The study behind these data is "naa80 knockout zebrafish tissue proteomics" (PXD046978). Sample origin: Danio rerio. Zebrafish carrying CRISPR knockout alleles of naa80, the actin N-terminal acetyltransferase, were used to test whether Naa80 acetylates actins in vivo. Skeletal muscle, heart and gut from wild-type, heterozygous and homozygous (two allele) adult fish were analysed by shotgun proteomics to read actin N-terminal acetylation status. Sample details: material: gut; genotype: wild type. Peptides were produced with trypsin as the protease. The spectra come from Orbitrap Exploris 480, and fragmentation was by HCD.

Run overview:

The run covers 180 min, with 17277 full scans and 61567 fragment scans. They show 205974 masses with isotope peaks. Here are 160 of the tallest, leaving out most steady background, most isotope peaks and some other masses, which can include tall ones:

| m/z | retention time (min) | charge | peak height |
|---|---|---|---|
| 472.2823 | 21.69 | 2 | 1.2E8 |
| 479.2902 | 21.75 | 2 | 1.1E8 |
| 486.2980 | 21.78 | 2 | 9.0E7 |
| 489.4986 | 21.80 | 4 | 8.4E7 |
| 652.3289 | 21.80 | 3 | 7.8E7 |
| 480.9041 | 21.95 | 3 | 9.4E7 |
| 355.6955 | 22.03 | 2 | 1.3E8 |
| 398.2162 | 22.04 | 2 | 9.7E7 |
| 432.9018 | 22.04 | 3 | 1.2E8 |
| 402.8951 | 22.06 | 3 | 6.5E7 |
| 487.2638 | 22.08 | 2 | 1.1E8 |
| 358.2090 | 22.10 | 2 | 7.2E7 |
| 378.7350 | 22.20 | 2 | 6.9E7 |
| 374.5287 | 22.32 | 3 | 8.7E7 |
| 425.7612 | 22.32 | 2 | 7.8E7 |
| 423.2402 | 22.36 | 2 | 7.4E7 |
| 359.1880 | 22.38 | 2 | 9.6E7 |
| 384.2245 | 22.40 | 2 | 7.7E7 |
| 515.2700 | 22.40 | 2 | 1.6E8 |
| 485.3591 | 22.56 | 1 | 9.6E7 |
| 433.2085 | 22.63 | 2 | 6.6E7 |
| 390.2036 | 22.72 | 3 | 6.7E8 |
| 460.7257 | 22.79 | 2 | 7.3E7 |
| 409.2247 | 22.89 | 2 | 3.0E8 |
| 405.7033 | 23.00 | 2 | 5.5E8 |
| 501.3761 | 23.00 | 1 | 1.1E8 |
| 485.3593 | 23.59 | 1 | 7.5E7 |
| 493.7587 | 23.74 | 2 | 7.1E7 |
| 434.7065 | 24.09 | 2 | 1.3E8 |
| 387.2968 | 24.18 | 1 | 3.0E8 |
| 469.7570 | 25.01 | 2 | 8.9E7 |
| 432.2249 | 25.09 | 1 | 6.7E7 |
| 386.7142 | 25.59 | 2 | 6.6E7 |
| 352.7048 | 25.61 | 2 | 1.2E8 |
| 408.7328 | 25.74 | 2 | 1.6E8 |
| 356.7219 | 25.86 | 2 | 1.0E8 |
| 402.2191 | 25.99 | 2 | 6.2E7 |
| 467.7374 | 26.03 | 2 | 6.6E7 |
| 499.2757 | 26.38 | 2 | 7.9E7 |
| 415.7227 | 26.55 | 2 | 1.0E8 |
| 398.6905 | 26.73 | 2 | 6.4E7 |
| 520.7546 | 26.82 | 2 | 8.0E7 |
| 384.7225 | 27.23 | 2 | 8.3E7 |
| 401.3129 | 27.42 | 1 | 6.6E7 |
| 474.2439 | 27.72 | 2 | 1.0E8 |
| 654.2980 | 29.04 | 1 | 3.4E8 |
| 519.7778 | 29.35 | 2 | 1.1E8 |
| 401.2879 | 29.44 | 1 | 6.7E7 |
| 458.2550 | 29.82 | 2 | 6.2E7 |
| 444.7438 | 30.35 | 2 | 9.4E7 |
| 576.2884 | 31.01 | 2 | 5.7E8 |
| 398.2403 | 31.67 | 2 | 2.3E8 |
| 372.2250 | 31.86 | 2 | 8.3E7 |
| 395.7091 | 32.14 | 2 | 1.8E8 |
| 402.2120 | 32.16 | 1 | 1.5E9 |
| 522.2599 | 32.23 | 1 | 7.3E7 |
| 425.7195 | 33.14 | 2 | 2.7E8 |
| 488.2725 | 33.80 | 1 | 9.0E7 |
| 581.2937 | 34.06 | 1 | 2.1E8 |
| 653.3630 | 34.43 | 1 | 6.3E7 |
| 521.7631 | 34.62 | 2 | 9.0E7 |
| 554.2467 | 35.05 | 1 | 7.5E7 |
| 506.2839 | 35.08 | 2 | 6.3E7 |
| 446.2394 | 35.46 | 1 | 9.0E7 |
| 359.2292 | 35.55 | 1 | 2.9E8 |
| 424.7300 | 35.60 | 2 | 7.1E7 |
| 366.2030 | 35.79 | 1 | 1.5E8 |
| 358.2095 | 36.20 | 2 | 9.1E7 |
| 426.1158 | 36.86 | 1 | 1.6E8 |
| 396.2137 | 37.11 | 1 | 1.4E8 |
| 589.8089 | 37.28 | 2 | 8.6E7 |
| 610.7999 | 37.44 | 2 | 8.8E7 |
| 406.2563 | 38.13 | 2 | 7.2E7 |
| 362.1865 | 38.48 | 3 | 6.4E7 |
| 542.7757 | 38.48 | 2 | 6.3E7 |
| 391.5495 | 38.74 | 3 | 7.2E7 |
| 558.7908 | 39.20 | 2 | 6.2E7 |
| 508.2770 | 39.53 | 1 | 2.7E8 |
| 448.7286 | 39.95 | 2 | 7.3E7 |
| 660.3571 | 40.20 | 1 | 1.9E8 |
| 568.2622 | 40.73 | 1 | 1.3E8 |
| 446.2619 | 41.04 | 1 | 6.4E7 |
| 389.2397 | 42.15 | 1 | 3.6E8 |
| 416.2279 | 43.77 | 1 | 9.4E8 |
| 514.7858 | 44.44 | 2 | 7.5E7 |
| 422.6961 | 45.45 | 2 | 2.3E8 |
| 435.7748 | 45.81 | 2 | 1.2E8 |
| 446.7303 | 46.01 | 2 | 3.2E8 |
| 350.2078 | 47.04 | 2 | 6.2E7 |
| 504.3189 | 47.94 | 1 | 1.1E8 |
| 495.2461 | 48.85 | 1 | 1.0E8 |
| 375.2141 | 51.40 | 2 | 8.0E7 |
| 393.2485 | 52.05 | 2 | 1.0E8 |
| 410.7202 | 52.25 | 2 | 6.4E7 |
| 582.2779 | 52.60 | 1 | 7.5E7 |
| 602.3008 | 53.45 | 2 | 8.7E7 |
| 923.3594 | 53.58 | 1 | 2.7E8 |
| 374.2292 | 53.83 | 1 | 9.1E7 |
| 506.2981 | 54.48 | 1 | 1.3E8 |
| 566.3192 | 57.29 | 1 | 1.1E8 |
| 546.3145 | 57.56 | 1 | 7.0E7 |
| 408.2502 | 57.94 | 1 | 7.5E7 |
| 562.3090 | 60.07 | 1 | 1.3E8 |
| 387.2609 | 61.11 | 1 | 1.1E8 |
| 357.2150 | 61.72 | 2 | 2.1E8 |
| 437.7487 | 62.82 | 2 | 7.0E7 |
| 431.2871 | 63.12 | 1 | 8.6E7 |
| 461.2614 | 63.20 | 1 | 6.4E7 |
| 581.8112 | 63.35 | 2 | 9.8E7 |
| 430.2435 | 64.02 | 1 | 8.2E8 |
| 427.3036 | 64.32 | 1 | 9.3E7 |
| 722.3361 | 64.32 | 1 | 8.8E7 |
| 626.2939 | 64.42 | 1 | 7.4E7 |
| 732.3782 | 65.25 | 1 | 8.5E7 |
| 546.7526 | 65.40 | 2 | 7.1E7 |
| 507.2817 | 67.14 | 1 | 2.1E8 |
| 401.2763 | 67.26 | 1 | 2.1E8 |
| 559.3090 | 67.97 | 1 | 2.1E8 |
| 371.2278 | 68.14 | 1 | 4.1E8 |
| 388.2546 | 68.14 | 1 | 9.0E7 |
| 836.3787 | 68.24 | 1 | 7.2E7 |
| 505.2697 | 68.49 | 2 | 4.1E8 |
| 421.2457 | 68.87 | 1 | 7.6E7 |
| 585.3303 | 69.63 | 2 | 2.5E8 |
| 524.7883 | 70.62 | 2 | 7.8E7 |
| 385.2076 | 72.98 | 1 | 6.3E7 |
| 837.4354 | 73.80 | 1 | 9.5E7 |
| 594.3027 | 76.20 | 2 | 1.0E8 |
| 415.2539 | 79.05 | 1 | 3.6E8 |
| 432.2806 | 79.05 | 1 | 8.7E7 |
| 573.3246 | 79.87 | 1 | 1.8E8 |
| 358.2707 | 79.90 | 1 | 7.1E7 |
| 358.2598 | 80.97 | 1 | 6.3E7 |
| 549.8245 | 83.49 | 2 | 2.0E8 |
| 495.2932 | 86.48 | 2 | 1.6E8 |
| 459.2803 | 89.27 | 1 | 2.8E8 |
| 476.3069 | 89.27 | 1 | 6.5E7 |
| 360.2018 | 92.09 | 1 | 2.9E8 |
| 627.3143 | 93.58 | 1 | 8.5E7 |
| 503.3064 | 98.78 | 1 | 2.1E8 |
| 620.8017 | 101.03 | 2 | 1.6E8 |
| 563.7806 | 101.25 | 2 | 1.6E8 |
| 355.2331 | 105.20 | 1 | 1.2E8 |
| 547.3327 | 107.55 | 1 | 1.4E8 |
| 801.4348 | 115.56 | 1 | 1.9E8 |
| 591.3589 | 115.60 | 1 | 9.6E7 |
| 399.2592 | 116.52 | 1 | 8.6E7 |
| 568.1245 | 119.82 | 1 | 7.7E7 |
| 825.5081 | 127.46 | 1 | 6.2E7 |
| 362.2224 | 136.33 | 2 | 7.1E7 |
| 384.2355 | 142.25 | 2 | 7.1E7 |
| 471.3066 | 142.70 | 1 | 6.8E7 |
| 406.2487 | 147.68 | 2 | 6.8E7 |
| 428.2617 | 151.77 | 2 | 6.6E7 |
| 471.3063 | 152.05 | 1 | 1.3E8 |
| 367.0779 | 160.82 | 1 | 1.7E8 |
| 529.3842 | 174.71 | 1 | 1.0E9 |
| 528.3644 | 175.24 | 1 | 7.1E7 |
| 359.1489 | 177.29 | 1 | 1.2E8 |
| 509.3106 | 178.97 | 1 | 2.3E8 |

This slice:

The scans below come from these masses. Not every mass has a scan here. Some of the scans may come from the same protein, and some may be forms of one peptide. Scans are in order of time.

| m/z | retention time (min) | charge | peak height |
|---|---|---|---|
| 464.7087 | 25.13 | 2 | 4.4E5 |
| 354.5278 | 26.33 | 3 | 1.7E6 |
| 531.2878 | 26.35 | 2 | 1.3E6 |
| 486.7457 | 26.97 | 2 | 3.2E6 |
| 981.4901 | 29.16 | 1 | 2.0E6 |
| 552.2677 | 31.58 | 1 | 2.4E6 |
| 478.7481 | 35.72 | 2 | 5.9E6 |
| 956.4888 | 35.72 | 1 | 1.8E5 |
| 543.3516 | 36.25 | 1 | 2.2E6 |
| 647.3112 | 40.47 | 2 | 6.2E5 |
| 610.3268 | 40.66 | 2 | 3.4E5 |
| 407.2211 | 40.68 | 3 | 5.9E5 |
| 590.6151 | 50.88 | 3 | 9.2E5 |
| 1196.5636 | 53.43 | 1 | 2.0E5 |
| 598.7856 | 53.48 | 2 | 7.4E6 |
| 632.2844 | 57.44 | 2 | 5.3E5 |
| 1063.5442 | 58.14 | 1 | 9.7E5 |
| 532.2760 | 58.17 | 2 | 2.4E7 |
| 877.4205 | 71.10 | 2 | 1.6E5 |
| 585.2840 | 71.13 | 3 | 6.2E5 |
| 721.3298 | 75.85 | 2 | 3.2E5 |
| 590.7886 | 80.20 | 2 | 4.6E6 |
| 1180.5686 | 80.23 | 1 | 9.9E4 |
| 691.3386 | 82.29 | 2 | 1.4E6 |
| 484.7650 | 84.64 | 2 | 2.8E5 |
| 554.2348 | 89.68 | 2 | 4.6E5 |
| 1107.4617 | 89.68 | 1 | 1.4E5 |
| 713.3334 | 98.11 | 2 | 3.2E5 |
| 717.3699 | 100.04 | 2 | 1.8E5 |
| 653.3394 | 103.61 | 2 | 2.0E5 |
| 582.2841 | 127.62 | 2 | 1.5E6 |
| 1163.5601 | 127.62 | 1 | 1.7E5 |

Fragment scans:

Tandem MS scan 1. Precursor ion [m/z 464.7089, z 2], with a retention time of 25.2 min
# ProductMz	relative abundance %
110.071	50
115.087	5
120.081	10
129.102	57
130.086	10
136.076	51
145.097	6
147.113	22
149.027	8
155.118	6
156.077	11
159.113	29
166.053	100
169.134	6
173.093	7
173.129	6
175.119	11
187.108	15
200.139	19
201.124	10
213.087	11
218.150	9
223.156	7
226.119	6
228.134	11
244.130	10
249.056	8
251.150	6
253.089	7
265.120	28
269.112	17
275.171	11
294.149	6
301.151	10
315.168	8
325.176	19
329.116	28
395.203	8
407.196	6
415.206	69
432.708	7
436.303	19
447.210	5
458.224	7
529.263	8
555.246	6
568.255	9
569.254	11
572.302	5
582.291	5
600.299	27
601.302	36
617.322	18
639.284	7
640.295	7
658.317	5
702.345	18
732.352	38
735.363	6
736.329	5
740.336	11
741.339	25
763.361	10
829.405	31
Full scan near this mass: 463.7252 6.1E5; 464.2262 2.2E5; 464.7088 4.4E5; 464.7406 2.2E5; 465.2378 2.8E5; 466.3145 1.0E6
Candidate: KDVDAAYM[+15.9949], confident
From: a variant or close relative of Keratin, type II cytoskeletal 8 (krt8, Q6NWF6)
Peak labels: Imm-Y = 136.076 | y(1) = 166.053 | b(2)-H2O = 226.119 | b(2) = 244.130 | y(2)-CH4SO = 265.120 | y(2) = 329.116 | prec-CH4SO++ = 432.708 | b(4) = 458.224 | b(5) = 529.263 | a(6) = 572.302 | b(6)-H2O = 582.291 | b(6) = 600.299 | a(7) = 735.363 | b(7) = 763.361

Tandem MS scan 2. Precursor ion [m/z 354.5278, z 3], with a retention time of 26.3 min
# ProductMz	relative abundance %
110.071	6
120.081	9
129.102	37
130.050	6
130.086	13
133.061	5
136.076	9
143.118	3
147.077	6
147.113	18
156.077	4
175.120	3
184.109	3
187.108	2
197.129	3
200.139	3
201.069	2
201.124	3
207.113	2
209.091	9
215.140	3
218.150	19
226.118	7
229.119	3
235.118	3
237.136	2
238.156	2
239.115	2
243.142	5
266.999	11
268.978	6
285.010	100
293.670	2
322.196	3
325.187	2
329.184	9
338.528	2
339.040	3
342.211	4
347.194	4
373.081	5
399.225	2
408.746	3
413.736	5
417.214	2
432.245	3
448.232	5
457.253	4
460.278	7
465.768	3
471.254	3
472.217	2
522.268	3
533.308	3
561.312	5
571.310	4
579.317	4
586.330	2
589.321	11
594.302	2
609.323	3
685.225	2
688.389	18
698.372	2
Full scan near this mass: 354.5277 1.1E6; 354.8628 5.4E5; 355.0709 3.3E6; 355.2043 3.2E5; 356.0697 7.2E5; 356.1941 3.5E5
Candidate: MNKVELEAK, confident
From: Keratin, type II cytoskeletal 8 (krt8, Q6NWF6) (or a close relative)
Peak labels: y(1)-H2O = 129.102 | y(1)-NH3 = 130.086 | y(1) = 147.113 | y(2)-H2O = 200.139 | y(2)-NH3 = 201.124 | y(2) = 218.150 | y(3)-H2O = 329.184 | y(3) = 347.194 | y(7)++ = 408.746 | y(8)-NH3++ = 457.253 | y(4) = 460.278 | y(8)++ = 465.768 | int(NKVE) = 471.254 | y(5)-H2O = 571.310 | y(5) = 589.321 | y(6) = 688.389

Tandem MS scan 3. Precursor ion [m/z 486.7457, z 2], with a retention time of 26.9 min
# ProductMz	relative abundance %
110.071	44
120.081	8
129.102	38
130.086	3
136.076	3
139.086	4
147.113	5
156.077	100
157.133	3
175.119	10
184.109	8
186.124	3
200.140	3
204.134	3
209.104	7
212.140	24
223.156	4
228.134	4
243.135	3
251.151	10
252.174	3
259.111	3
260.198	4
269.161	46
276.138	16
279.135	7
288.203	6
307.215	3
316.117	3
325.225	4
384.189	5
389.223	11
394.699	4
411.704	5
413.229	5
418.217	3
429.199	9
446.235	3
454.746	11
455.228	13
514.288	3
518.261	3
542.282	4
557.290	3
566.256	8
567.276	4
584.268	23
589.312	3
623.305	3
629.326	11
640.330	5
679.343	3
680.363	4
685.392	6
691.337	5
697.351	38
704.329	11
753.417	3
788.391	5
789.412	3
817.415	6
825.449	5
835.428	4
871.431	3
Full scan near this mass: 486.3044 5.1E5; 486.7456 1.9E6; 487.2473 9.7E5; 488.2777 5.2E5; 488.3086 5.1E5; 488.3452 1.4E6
Candidate: M[+15.9949]KLEADLH, confident
From: Keratin, type II cytoskeletal 8 (krt8, Q6NWF6) (or a close relative)
Peak labels: Imm-H = 110.071 | y(1) = 156.077 | b(2)-CH4SO = 212.140 | int(LE) = 243.135 | y(2)-H2O = 251.151 | b(2)-NH3 = 259.111 | y(2) = 269.161 | b(2) = 276.138 | int(EAD) = 316.117 | b(3)-CH4SO = 325.225 | y(3) = 384.189 | b(3) = 389.223 | y(7)++ = 413.229 | int(LEAD) = 429.199 | prec-CH4SO++ = 454.746 | y(4) = 455.228 | b(4) = 518.261 | y(5)-H2O = 566.256 | y(5) = 584.268 | b(6)-CH4SO = 640.330 | y(6)-H2O = 679.343 | y(6) = 697.351 | b(6) = 704.329 | b(7)-CH4SO = 753.417 | b(7) = 817.415 | y(7) = 825.449

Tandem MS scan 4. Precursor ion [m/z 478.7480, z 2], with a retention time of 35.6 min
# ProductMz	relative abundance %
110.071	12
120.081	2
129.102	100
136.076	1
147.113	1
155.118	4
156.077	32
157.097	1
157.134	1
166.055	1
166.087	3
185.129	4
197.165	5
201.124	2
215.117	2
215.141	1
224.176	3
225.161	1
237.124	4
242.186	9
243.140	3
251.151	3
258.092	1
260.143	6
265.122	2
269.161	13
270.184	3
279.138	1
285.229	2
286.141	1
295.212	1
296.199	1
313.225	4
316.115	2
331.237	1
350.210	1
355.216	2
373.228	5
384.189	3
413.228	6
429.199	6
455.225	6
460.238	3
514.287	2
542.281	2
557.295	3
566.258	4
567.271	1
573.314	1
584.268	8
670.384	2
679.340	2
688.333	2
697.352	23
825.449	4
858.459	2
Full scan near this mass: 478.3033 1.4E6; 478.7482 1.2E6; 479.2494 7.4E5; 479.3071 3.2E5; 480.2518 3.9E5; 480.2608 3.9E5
Compared with scan 3, the neutral mass is about 16.00 Da lighter. The peaks in common include that scan's y(1), y(2), y(3), y(4), y(5), y(6), y(7) and y(7)++. Shifted by that mass: that scan's b(2) to 260.143, b(3) to 373.228, b(6) to 688.333.
Candidate: MKLEADLH, confident
From: Keratin, type II cytoskeletal 8 (krt8, Q6NWF6) (or a close relative)
Peak labels: Imm-H = 110.071 | y(1) = 156.077 | int(KL) = 242.186 | y(2)-H2O = 251.151 | b(2) = 260.143 | y(2) = 269.161 | int(EAD) = 316.115 | b(3)-H2O = 355.216 | b(3) = 373.228 | y(3) = 384.189 | y(7)++ = 413.228 | int(LEAD) = 429.199 | y(4) = 455.225 | y(5)-H2O = 566.258 | y(5) = 584.268 | y(6)-H2O = 679.340 | b(6) = 688.333 | y(6) = 697.352 | y(7) = 825.449

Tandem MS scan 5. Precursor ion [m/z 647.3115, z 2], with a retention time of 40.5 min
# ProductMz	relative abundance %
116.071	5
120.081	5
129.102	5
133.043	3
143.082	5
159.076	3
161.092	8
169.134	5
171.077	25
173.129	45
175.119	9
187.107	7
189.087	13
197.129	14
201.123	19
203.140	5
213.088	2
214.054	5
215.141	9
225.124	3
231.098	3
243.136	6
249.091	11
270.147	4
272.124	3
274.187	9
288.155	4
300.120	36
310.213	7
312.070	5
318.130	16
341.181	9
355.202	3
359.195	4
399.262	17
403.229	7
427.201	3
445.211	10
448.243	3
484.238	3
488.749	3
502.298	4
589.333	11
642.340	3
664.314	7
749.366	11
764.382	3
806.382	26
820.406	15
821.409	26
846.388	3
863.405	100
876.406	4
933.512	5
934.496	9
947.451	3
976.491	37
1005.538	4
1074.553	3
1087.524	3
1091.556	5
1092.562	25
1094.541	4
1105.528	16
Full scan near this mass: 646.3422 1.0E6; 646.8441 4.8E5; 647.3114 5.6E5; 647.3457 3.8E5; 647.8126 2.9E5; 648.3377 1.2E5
Candidate: STELGGC[+57.0215]SVEVR, confident
From: Lectin, mannose-binding 2 (lman2, A5PMC4)
Peak labels: Imm-C(cam) = 133.043 | a(2) = 161.092 | b(2)-H2O = 171.077 | y(1) = 175.119 | int(SV) = 187.107 | b(2) = 189.087 | int(TE-H2O) = 213.088 | int(EL-CO) = 215.141 | int(EL-H2O) = 225.124 | int(TE) = 231.098 | int(EL) = 243.136 | y(2) = 274.187 | b(3)-H2O = 300.120 | b(3) = 318.130 | y(3) = 403.229 | y(9)++ = 488.749 | y(4) = 502.298 | y(5) = 589.333 | y(6) = 749.366 | y(7) = 806.382 | y(8)-NH3 = 846.388 | y(8) = 863.405 | y(9) = 976.491 | y(10)-H2O = 1087.524 | y(10) = 1105.528

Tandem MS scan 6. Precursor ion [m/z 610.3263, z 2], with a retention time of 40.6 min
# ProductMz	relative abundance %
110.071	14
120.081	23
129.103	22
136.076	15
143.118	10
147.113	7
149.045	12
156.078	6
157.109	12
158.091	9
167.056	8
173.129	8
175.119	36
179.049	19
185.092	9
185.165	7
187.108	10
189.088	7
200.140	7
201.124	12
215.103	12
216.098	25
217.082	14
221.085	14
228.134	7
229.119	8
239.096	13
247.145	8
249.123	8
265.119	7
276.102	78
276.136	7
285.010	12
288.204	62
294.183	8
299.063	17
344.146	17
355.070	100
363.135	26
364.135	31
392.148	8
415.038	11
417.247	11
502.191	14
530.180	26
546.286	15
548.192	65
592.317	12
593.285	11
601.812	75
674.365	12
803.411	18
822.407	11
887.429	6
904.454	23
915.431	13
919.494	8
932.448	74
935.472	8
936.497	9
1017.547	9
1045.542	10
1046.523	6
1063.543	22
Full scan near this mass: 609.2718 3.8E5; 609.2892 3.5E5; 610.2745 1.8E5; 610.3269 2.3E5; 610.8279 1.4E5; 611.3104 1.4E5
Candidate: RQIFEEEIR, confident
From: Keratin, type II cytoskeletal 8 (krt8, Q6NWF6) (or a close relative)
Peak labels: Imm-F = 120.081 | y(1)-H2O = 157.109 | y(1)-NH3 = 158.091 | y(1) = 175.119 | y(2) = 288.204 | y(3) = 417.247 | y(4) = 546.286 | prec-NH3++ = 601.812 | b(5) = 674.365 | b(6) = 803.411 | y(6) = 822.407 | a(7) = 904.454 | b(7)-NH3 = 915.431 | b(7) = 932.448 | y(7) = 935.472 | b(8) = 1045.542 | y(8)-NH3 = 1046.523 | y(8) = 1063.543

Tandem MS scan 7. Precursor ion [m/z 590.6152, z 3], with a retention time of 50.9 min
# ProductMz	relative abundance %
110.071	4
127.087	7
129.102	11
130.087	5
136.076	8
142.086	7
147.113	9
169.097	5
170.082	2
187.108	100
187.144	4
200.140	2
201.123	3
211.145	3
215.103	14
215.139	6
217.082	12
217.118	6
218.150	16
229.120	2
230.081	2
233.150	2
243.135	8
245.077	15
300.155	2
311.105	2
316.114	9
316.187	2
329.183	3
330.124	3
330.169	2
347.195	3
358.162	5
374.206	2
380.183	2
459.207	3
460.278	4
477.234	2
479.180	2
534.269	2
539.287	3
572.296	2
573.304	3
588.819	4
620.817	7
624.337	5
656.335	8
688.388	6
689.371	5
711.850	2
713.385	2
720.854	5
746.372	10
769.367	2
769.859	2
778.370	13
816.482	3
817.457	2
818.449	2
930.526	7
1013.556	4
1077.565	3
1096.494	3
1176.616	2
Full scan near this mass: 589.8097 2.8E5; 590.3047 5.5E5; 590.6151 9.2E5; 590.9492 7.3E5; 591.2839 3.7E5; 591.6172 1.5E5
Compared with scan 2, the neutral mass is about 708.26 Da heavier. Recurring here: scan 2's y(1), y(2), y(3), y(4) and y(6).
Candidate: DVDEAYM[+15.9949]NKVELEAK, confident
From: Keratin, type II cytoskeletal 8 (krt8, Q6NWF6) (or a close relative)
Peak labels: y(1)-H2O = 129.102 | y(1)-NH3 = 130.087 | Imm-Y = 136.076 | y(1) = 147.113 | a(2) = 187.108 | y(2)-H2O = 200.140 | y(2)-NH3 = 201.123 | b(2) = 215.103 | int(EL-CO) = 215.139 | int(DE-CO) = 217.082 | y(2) = 218.150 | int(VE) = 229.120 | int(EL) = 243.135 | int(DE) = 245.077 | int(YM[+15.9949]) = 311.105 | int(DEA) = 316.114 | y(3)-H2O = 329.183 | y(3)-NH3 = 330.169 | y(3) = 347.195 | y(4) = 460.278 | int(DEAY) = 479.180 | y(9)++ = 539.287 | y(5)-NH3 = 572.296 | y(10)-CH4SO++ = 588.819 | y(10)++ = 620.817 | y(11)-CH4SO++ = 624.337 | y(11)++ = 656.335 | y(6) = 688.388 | y(12)-H2O++ = 711.850 | y(12)++ = 720.854 | y(13)-CH4SO++ = 746.372 | y(13)-H2O++ = 769.367 | y(13)-NH3++ = 769.859 | y(13)++ = 778.370 | y(7) = 816.482 | y(8) = 930.526 | y(9) = 1077.565

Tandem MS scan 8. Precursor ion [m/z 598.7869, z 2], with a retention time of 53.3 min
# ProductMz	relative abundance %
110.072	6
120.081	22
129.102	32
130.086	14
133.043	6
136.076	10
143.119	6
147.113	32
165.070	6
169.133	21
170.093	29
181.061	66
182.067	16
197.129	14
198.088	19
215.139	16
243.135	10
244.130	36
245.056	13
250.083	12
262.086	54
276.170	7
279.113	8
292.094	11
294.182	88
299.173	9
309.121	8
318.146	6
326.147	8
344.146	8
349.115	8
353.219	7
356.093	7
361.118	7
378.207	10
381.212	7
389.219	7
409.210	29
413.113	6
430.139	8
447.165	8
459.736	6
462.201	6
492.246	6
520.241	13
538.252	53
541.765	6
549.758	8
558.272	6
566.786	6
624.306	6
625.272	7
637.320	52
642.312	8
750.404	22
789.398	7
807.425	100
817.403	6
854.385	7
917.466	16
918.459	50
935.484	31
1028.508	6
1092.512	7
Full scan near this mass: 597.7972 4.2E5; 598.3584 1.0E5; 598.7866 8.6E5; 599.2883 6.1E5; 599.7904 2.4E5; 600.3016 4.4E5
Candidate: NM[+15.9949]QGLVEDFK, confident
From: Keratin, type II cytoskeletal 8 (krt8, Q6NWF6) (or a close relative)
Peak labels: Imm-F = 120.081 | y(1)-H2O = 129.102 | y(1)-NH3 = 130.086 | y(1) = 147.113 | b(2)-CH4SO = 198.088 | b(2) = 262.086 | y(2)-H2O = 276.170 | y(2) = 294.182 | int(QGL) = 299.173 | b(3)-CH4SO = 326.147 | int(VED) = 344.146 | y(3) = 409.210 | b(4)-NH3 = 430.139 | b(4) = 447.165 | y(8)-NH3++ = 459.736 | y(4)-H2O = 520.241 | y(4) = 538.252 | y(9)++ = 541.765 | prec-CH4SO++ = 566.786 | y(5) = 637.320 | y(6) = 750.404 | y(7) = 807.425 | y(8)-H2O = 917.466 | y(8)-NH3 = 918.459 | y(8) = 935.484

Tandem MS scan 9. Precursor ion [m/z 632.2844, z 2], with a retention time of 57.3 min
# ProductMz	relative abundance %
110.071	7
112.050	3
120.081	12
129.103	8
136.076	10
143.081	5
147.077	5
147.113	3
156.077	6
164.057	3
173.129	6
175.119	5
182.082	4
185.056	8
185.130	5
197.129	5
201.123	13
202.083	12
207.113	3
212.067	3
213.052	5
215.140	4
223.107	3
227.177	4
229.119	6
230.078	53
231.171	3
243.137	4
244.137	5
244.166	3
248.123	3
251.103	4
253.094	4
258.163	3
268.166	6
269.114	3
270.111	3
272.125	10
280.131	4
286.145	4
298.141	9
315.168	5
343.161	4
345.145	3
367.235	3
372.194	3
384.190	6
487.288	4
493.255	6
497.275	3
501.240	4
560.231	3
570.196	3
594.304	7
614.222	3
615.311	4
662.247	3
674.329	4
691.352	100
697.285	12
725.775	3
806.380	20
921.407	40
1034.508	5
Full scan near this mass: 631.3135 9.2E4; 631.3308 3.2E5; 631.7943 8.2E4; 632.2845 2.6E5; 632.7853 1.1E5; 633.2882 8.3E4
Candidate: DNIDDPTGNFR, confident
From: Lectin, mannose-binding 2 (lman2, A5PMC4)
Peak labels: Imm-F = 120.081 | y(1) = 175.119 | int(ID-CO) = 201.123 | a(2) = 202.083 | b(2)-H2O = 212.067 | b(2)-NH3 = 213.052 | int(ID) = 229.119 | b(2) = 230.078 | a(3) = 315.168 | b(3) = 343.161 | y(4) = 493.255 | y(5) = 594.304 | y(6)-NH3 = 674.329 | y(6) = 691.352 | y(7) = 806.380 | y(8) = 921.407 | y(9) = 1034.508

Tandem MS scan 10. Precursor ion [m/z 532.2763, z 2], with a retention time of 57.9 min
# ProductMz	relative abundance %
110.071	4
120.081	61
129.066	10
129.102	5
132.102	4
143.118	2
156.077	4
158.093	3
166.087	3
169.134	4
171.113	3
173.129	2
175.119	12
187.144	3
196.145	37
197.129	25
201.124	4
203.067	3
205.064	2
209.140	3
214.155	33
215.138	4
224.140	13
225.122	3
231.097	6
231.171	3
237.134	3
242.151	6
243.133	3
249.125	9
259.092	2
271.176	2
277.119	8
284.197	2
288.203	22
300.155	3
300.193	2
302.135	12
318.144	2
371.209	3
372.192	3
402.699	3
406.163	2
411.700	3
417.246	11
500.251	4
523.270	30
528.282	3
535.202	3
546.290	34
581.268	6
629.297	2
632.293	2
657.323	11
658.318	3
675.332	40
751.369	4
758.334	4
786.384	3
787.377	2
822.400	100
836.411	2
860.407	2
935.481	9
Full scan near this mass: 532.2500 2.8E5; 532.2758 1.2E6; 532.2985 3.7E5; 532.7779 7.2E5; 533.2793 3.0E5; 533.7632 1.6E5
Relative to scan 6, the neutral mass is about 156.10 Da lighter. Shared peaks include that scan's y(1), y(2), y(3), y(4), y(6) and y(7).
Candidate: QIFEEEIR, confident
From: Keratin, type II cytoskeletal 8 (krt8, Q6NWF6) (or a close relative)
Peak labels: Imm-F = 120.081 | y(1)-NH3 = 158.093 | y(1) = 175.119 | a(2) = 214.155 | int(EI-CO) = 215.138 | b(2)-H2O = 224.140 | b(2)-NH3 = 225.122 | int(EE-CO) = 231.097 | b(2) = 242.151 | int(EI) = 243.133 | int(FE-CO) = 249.125 | int(EE) = 259.092 | y(2)-NH3 = 271.176 | int(FE) = 277.119 | y(2) = 288.203 | b(3)-H2O = 371.209 | b(3)-NH3 = 372.192 | y(6)-H2O++ = 402.699 | int(FEE) = 406.163 | y(6)++ = 411.700 | y(3) = 417.246 | b(4)-H2O = 500.251 | prec-H2O++ = 523.270 | y(4)-H2O = 528.282 | int(FEEE) = 535.202 | y(4) = 546.290 | b(5)-H2O = 629.297 | y(5)-H2O = 657.323 | y(5) = 675.332 | b(6)-H2O = 758.334 | y(6) = 822.400 | y(7) = 935.481

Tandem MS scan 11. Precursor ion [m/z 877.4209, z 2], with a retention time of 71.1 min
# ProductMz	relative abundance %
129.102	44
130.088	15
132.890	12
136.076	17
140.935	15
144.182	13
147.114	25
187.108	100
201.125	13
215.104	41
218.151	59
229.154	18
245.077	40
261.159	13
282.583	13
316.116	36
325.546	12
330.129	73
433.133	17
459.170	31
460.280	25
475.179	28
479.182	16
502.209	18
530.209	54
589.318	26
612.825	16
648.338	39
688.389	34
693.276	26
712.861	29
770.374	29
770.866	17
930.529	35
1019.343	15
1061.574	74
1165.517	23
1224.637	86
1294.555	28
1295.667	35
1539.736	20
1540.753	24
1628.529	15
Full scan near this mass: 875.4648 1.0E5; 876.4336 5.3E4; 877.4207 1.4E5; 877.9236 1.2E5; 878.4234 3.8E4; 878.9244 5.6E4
Compared with scan 7, the neutral mass is about 16.00 Da lighter. The peaks in common include that scan's b(2), y(1), y(2), y(4), y(6) and y(8). Shifted by that mass, divided by the ion's charge: that scan's y(9) to 1061.574, y(10)++ to 612.825, y(11)++ to 648.338, y(12)++ to 712.861, y(13)++ to 770.374.
Candidate: DVDEAYMNKVELEAK, confident
From: Keratin, type II cytoskeletal 8 (krt8, Q6NWF6) (or a close relative)
Peak labels: y(1)-H2O = 129.102 | y(1)-NH3 = 130.088 | Imm-Y = 136.076 | y(1) = 147.114 | a(2) = 187.108 | y(2)-NH3 = 201.125 | b(2) = 215.104 | y(2) = 218.151 | int(DE) = 245.077 | int(DEA) = 316.116 | b(3) = 330.129 | b(4) = 459.170 | y(4) = 460.280 | int(DEAY) = 479.182 | b(5) = 530.209 | y(5) = 589.318 | y(10)++ = 612.825 | y(11)++ = 648.338 | y(6) = 688.389 | b(6) = 693.276 | y(12)++ = 712.861 | y(13)++ = 770.374 | y(8) = 930.529 | y(9) = 1061.574 | b(10) = 1165.517 | y(10) = 1224.637 | b(11) = 1294.555 | y(11) = 1295.667 | y(13) = 1539.736

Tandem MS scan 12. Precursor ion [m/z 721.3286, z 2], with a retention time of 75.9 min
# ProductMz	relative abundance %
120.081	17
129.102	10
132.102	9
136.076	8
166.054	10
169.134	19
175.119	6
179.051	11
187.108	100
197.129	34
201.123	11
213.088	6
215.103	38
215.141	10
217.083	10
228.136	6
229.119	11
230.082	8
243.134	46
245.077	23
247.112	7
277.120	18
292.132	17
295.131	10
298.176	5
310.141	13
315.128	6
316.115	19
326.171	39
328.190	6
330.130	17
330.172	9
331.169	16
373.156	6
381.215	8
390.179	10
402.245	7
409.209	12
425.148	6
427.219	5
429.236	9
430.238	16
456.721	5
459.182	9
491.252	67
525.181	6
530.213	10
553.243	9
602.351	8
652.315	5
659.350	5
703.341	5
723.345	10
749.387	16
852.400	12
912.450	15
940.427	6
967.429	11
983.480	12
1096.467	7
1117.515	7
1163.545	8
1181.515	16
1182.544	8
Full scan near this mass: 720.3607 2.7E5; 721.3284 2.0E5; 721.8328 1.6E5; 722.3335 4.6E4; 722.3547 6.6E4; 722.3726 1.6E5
Relative to scan 7, this peptide measures about 328.18 Da lighter. The peaks in common include that scan's b(2). Shifted by that mass: scan 7's y(4) to 132.102 (y(1) here), y(8) to 602.351 (y(5) here), y(9) to 749.387 (y(6) here).
Candidate: DVDEAYM[+15.9949]NKVEL, confident
From: Keratin, type II cytoskeletal 8 (krt8, Q6NWF6) (or a close relative)
Peak labels: y(1) = 132.102 | Imm-Y = 136.076 | a(2) = 187.108 | b(2) = 215.103 | y(2)-H2O = 243.134 | int(DEA) = 316.115 | b(3) = 330.130 | int(M[+15.9949]NK) = 390.179 | int(YM[+15.9949]N) = 425.148 | b(5) = 530.213 | int(YM[+15.9949]NK) = 553.243 | y(5) = 602.351 | y(6) = 749.387 | y(7) = 912.450 | y(8) = 983.480 | b(10)-CH4SO = 1117.515 | b(10) = 1181.515

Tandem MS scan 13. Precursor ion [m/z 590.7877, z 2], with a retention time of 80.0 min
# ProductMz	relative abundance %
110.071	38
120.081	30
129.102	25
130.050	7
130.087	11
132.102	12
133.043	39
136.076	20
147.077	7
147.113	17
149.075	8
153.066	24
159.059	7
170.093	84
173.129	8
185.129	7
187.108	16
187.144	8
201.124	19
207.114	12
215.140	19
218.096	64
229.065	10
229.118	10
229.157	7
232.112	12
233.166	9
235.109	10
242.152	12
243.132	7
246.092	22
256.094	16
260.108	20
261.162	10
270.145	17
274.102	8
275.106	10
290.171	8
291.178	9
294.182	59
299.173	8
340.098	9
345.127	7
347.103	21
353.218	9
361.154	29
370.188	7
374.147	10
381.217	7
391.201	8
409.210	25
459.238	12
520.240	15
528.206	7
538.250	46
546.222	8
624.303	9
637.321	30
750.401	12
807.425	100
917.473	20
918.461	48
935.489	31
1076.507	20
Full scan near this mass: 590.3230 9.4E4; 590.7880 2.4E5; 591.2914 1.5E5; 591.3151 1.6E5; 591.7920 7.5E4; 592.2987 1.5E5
Against scan 8, the neutral mass is about 16.00 Da lighter. The peaks in common include scan 8's y(1), y(2), y(3), y(4), y(5), y(6), y(7) and y(8). Moved by the same mass: scan 8's b(2) to 246.092.
Candidate: NMQGLVEDFK, confident
From: Keratin, type II cytoskeletal 8 (krt8, Q6NWF6) (or a close relative)
Peak labels: Imm-F = 120.081 | y(1)-H2O = 129.102 | y(1)-NH3 = 130.087 | y(1) = 147.113 | int(VE-CO) = 201.124 | a(2) = 218.096 | b(2)-NH3 = 229.065 | int(VE) = 229.118 | int(MQ-CO) = 232.112 | b(2) = 246.092 | int(MQ) = 260.108 | y(2) = 294.182 | int(QGL) = 299.173 | b(3) = 374.147 | y(3)-H2O = 391.201 | y(3) = 409.210 | y(8)-H2O++ = 459.238 | y(4)-H2O = 520.240 | y(4) = 538.250 | y(5) = 637.321 | y(6) = 750.401 | y(7) = 807.425 | y(8)-H2O = 917.473 | y(8)-NH3 = 918.461 | y(8) = 935.489

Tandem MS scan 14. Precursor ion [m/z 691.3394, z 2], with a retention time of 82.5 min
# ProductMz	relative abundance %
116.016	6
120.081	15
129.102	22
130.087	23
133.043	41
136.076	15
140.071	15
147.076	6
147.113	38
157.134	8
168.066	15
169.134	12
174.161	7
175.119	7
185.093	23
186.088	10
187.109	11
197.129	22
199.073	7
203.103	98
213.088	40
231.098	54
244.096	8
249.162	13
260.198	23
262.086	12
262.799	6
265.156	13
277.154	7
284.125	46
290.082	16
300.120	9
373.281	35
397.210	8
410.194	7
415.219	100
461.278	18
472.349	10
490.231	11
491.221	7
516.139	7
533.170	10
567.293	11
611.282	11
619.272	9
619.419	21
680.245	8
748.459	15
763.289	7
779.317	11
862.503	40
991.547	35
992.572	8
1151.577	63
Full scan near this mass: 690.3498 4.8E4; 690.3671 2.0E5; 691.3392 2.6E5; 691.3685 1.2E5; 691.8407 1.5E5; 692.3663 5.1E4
Candidate: TEC[+57.0215]ENEFVLIK, confident
From: Keratin, type II cytoskeletal 8 (krt8, Q6NWF6) (or a close relative)
Peak labels: Imm-F = 120.081 | y(1)-H2O = 129.102 | y(1)-NH3 = 130.087 | Imm-C(cam) = 133.043 | y(1) = 147.113 | a(2) = 203.103 | b(2)-H2O = 213.088 | b(2) = 231.098 | y(2) = 260.198 | int(EC[+57.0215]-CO) = 262.086 | int(EC[+57.0215]) = 290.082 | y(3) = 373.281 | y(4) = 472.349 | int(NEFV) = 490.231 | int(EC[+57.0215]EN) = 533.170 | y(5) = 619.419 | y(6) = 748.459 | y(7) = 862.503 | y(8) = 991.547 | y(9) = 1151.577

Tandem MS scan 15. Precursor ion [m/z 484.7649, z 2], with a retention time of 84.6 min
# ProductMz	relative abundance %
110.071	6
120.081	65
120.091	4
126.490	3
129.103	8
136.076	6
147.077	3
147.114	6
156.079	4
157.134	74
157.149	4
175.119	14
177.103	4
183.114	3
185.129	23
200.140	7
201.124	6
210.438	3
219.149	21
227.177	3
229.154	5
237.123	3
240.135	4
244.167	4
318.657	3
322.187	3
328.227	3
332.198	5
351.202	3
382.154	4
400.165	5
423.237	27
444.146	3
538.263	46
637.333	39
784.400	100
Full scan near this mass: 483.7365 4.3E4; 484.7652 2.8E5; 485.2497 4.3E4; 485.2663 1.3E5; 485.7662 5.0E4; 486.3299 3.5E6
Candidate: AIFVDTFR, confident
From: Lectin, mannose-binding 2 (lman2, A5PMC4)
Peak labels: Imm-F = 120.081 | a(2) = 157.134 | y(1) = 175.119 | b(2) = 185.129 | y(2) = 322.187 | b(3) = 332.198 | y(3) = 423.237 | y(4) = 538.263 | y(5) = 637.333 | y(6) = 784.400

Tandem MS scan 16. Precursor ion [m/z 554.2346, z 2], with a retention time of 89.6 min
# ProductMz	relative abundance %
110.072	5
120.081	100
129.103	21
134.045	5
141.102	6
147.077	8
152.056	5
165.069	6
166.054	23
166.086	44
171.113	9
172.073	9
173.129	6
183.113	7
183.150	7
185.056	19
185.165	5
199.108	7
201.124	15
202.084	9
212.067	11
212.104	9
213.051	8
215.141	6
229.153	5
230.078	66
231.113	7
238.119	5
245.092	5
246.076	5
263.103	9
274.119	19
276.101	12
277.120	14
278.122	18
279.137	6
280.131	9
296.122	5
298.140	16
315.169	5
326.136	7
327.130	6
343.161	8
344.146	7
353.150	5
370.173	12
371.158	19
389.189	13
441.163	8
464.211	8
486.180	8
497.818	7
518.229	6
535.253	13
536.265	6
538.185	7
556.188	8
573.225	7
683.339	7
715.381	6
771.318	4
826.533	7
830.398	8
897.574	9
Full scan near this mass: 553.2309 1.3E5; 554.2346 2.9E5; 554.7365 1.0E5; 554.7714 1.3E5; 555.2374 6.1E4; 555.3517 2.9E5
Against scan 9, this peptide measures about 156.10 Da lighter. Recurring here: scan 9's b(2) and b(3). Moved by the same mass: that scan's y(6) to 535.253 (y(5) here).
Candidate: DNIDDPTGNF, confident
From: Lectin, mannose-binding 2 (lman2, A5PMC4)
Peak labels: Imm-F = 120.081 | y(1) = 166.086 | int(PT-CO) = 171.113 | int(GN) = 172.073 | int(PT) = 199.108 | a(2) = 202.084 | b(2)-H2O = 212.067 | b(2)-NH3 = 213.051 | b(2) = 230.078 | y(2)-NH3 = 263.103 | y(2) = 280.131 | a(3) = 315.169 | b(3)-NH3 = 326.136 | b(3) = 343.161 | int(IDD) = 344.146 | int(PTGN) = 370.173 | int(DPTG) = 371.158 | b(4)-NH3 = 441.163 | y(5)-NH3 = 518.229 | y(5) = 535.253 | b(5)-NH3 = 556.188 | b(5) = 573.225 | b(7) = 771.318

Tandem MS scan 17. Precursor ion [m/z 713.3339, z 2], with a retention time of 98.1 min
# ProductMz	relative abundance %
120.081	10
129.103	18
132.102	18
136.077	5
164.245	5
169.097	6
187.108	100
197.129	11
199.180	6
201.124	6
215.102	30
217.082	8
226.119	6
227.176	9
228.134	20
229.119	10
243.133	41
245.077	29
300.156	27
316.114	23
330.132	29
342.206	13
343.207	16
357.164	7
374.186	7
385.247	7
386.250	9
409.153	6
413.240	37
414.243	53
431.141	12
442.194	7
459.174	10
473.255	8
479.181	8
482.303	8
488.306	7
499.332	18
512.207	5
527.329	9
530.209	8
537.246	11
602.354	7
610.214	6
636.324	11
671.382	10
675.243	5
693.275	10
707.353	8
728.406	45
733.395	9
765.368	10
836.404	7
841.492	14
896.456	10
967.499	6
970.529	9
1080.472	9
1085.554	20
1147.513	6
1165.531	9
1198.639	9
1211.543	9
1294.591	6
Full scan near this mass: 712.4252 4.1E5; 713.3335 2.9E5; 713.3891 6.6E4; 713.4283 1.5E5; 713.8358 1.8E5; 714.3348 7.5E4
Compared with scan 12, the neutral mass is about 15.99 Da lighter. Recurring here: that scan's b(2), b(3), b(5), y(1) and y(5). Moved by the same mass: scan 12's b(10) to 1165.531, y(6) to 733.395, y(7) to 896.456, y(8) to 967.499.
Candidate: DVDEAYMNKVEL, confident
From: Keratin, type II cytoskeletal 8 (krt8, Q6NWF6) (or a close relative)
Peak labels: y(1) = 132.102 | Imm-Y = 136.077 | a(2) = 187.108 | b(2) = 215.102 | y(2)-H2O = 243.133 | int(DEA) = 316.114 | b(3) = 330.132 | y(3)-H2O = 342.206 | int(MNK) = 374.186 | int(YMN) = 409.153 | b(4) = 459.174 | int(MNKV) = 473.255 | int(DEAY) = 479.181 | y(4) = 488.306 | b(5)-H2O = 512.207 | b(5) = 530.209 | y(5) = 602.354 | b(6) = 693.275 | y(6) = 733.395 | y(7) = 896.456 | y(8) = 967.499 | b(10)-H2O = 1147.513 | b(10) = 1165.531 | y(10) = 1211.543

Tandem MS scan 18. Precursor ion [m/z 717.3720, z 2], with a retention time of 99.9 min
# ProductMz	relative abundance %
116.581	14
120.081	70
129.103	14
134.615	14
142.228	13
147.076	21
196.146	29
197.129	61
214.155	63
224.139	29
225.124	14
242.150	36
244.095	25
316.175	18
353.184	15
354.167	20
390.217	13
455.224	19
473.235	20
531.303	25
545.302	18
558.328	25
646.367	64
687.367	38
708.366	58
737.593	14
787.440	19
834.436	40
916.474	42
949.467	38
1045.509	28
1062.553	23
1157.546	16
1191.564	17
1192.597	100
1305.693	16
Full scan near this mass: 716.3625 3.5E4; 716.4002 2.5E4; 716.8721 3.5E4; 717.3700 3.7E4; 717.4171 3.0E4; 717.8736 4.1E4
Compared with scan 10, this peptide measures about 370.19 Da heavier. Shared peaks include scan 10's b(2). Moved by the same mass: that scan's y(1) to 545.302 (y(4) here), y(3) to 787.440 (y(6) here), y(4) to 916.474 (y(7) here), y(5) to 1045.509 (y(8) here), y(6) to 1192.597 (y(9) here).
Candidate: QIFEEEIRELQ, confident
From: Keratin, type II cytoskeletal 8 (krt8, Q6NWF6) (or a close relative)
Peak labels: Imm-F = 120.081 | y(1) = 147.076 | a(2) = 214.155 | b(2)-H2O = 224.139 | b(2)-NH3 = 225.124 | b(2) = 242.150 | y(4) = 545.302 | prec-H2O++ = 708.366 | y(6) = 787.440 | y(7) = 916.474 | y(8) = 1045.509 | b(9)-NH3 = 1157.546 | y(9) = 1192.597 | y(10) = 1305.693

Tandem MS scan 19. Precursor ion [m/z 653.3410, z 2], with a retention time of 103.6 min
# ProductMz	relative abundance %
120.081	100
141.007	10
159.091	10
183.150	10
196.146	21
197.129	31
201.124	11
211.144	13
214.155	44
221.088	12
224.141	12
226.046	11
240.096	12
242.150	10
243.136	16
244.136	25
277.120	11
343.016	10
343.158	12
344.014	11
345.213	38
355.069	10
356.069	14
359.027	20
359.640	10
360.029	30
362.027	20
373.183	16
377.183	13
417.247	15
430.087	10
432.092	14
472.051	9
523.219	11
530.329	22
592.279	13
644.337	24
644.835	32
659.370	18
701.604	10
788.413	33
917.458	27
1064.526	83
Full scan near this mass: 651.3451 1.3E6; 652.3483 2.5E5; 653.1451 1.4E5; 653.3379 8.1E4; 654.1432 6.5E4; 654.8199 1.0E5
Against scan 18, this peptide measures about 128.06 Da lighter. The peaks in common include scan 18's b(2). Moved by the same mass: that scan's y(4) to 417.247 (y(3) here), y(6) to 659.370 (y(5) here), y(7) to 788.413 (y(6) here), y(8) to 917.458 (y(7) here), y(9) to 1064.526 (y(8) here).
Candidate: QIFEEEIREL, confident
From: Keratin, type II cytoskeletal 8 (krt8, Q6NWF6) (or a close relative)
Peak labels: Imm-F = 120.081 | a(2) = 214.155 | b(2)-H2O = 224.141 | b(2) = 242.150 | y(2)-H2O = 243.136 | int(FE) = 277.120 | y(3) = 417.247 | y(4) = 530.329 | prec-H2O++ = 644.337 | prec-H2O++ isotope = 644.835 | y(5) = 659.370 | y(6) = 788.413 | y(7) = 917.458 | y(8) = 1064.526

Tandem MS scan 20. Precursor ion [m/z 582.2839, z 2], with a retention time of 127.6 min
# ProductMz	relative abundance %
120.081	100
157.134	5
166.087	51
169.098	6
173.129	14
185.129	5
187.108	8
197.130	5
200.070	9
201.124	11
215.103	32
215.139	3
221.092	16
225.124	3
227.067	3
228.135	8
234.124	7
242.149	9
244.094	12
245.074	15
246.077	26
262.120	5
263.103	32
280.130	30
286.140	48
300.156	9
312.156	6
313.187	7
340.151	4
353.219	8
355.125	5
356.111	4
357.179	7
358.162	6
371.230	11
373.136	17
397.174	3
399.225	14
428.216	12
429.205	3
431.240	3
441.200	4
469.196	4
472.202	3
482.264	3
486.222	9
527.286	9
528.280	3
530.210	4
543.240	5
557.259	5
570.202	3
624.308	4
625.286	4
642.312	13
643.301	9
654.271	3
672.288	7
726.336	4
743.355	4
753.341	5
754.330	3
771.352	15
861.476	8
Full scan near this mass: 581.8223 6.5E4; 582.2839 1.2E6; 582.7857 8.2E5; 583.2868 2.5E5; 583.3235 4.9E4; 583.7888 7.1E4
Candidate: VDALQDEINF, confident
From: a variant or close relative of Keratin, type II cytoskeletal 8 (krt8, Q6NWF6)
Peak labels: Imm-F = 120.081 | int(AL-CO) = 157.134 | y(1) = 166.087 | int(AL) = 185.129 | a(2) = 187.108 | b(2) = 215.103 | int(IN) = 228.135 | int(LQ) = 242.149 | int(QD) = 244.094 | y(2)-H2O = 262.120 | y(2)-NH3 = 263.103 | y(2) = 280.130 | b(3) = 286.140 | int(DAL) = 300.156 | int(ALQ) = 313.187 | int(DEI-H2O) = 340.151 | int(QDE-H2O) = 355.125 | int(LQD) = 357.179 | int(DEI) = 358.162 | a(4) = 371.230 | int(QDE) = 373.136 | b(4) = 399.225 | int(DALQ) = 428.216 | int(DEIN) = 472.202 | int(LQDE) = 486.222 | b(5) = 527.286 | b(6)-NH3 = 625.286 | b(6) = 642.312 | a(7) = 743.355 | b(7)-H2O = 753.341 | b(7)-NH3 = 754.330 | b(7) = 771.352

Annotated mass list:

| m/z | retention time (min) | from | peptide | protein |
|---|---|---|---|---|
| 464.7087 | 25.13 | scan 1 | KDVDAAYM[+15.9949] | a variant or close relative of krt8 |
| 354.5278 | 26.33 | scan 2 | MNKVELEAK | krt8 (or a close relative) |
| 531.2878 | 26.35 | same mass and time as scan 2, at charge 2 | MNKVELEAK | krt8 (or a close relative) |
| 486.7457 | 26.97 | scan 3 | M[+15.9949]KLEADLH | krt8 (or a close relative) |
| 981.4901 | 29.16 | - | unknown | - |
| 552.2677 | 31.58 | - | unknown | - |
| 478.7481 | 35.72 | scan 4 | MKLEADLH | krt8 (or a close relative) |
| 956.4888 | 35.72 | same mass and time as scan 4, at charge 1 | MKLEADLH | krt8 (or a close relative) |
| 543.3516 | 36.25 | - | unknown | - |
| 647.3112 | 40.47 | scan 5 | STELGGC[+57.0215]SVEVR | lman2 |
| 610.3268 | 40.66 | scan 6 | RQIFEEEIR | krt8 (or a close relative) |
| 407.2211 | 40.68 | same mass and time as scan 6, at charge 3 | RQIFEEEIR | krt8 (or a close relative) |
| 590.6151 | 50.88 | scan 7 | DVDEAYM[+15.9949]NKVELEAK | krt8 (or a close relative) |
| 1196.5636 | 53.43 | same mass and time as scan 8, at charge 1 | NM[+15.9949]QGLVEDFK | krt8 (or a close relative) |
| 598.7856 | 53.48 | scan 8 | NM[+15.9949]QGLVEDFK | krt8 (or a close relative) |
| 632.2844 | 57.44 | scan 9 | DNIDDPTGNFR | lman2 |
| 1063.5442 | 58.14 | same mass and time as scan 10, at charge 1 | QIFEEEIR | krt8 (or a close relative) |
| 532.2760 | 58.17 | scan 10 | QIFEEEIR | krt8 (or a close relative) |
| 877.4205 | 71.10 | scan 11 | DVDEAYMNKVELEAK | krt8 (or a close relative) |
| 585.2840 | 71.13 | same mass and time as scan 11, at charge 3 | DVDEAYMNKVELEAK | krt8 (or a close relative) |
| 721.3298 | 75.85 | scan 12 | DVDEAYM[+15.9949]NKVEL | krt8 (or a close relative) |
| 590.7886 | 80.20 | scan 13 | NMQGLVEDFK | krt8 (or a close relative) |
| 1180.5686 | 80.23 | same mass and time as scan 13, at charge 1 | NMQGLVEDFK | krt8 (or a close relative) |
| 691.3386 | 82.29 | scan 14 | TEC[+57.0215]ENEFVLIK | krt8 (or a close relative) |
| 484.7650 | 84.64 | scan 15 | AIFVDTFR | lman2 |
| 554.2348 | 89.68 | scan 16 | DNIDDPTGNF | lman2 |
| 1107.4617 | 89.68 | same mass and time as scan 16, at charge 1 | DNIDDPTGNF | lman2 |
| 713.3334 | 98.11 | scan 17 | DVDEAYMNKVEL | krt8 (or a close relative) |
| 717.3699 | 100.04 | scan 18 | QIFEEEIRELQ | krt8 (or a close relative) |
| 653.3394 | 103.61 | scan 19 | QIFEEEIREL | krt8 (or a close relative) |
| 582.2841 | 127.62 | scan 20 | VDALQDEINF | a variant or close relative of krt8 |
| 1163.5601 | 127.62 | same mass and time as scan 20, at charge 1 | VDALQDEINF | a variant or close relative of krt8 |

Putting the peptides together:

- Scans 1, 2, 3, 4, 6, 7, 8, 10, 11, 12, 13, 14, 17, 18, 19 and 20: 12 peptides of Keratin, type II cytoskeletal 8 (krt8, Q6NWF6) or of its close relatives.
- Scans 5, 9, 15 and 16: 4 peptides of Lectin, mannose-binding 2 (lman2, A5PMC4). These scans cover residues 155-162, 194-205 and 302-312 of its 354 residues.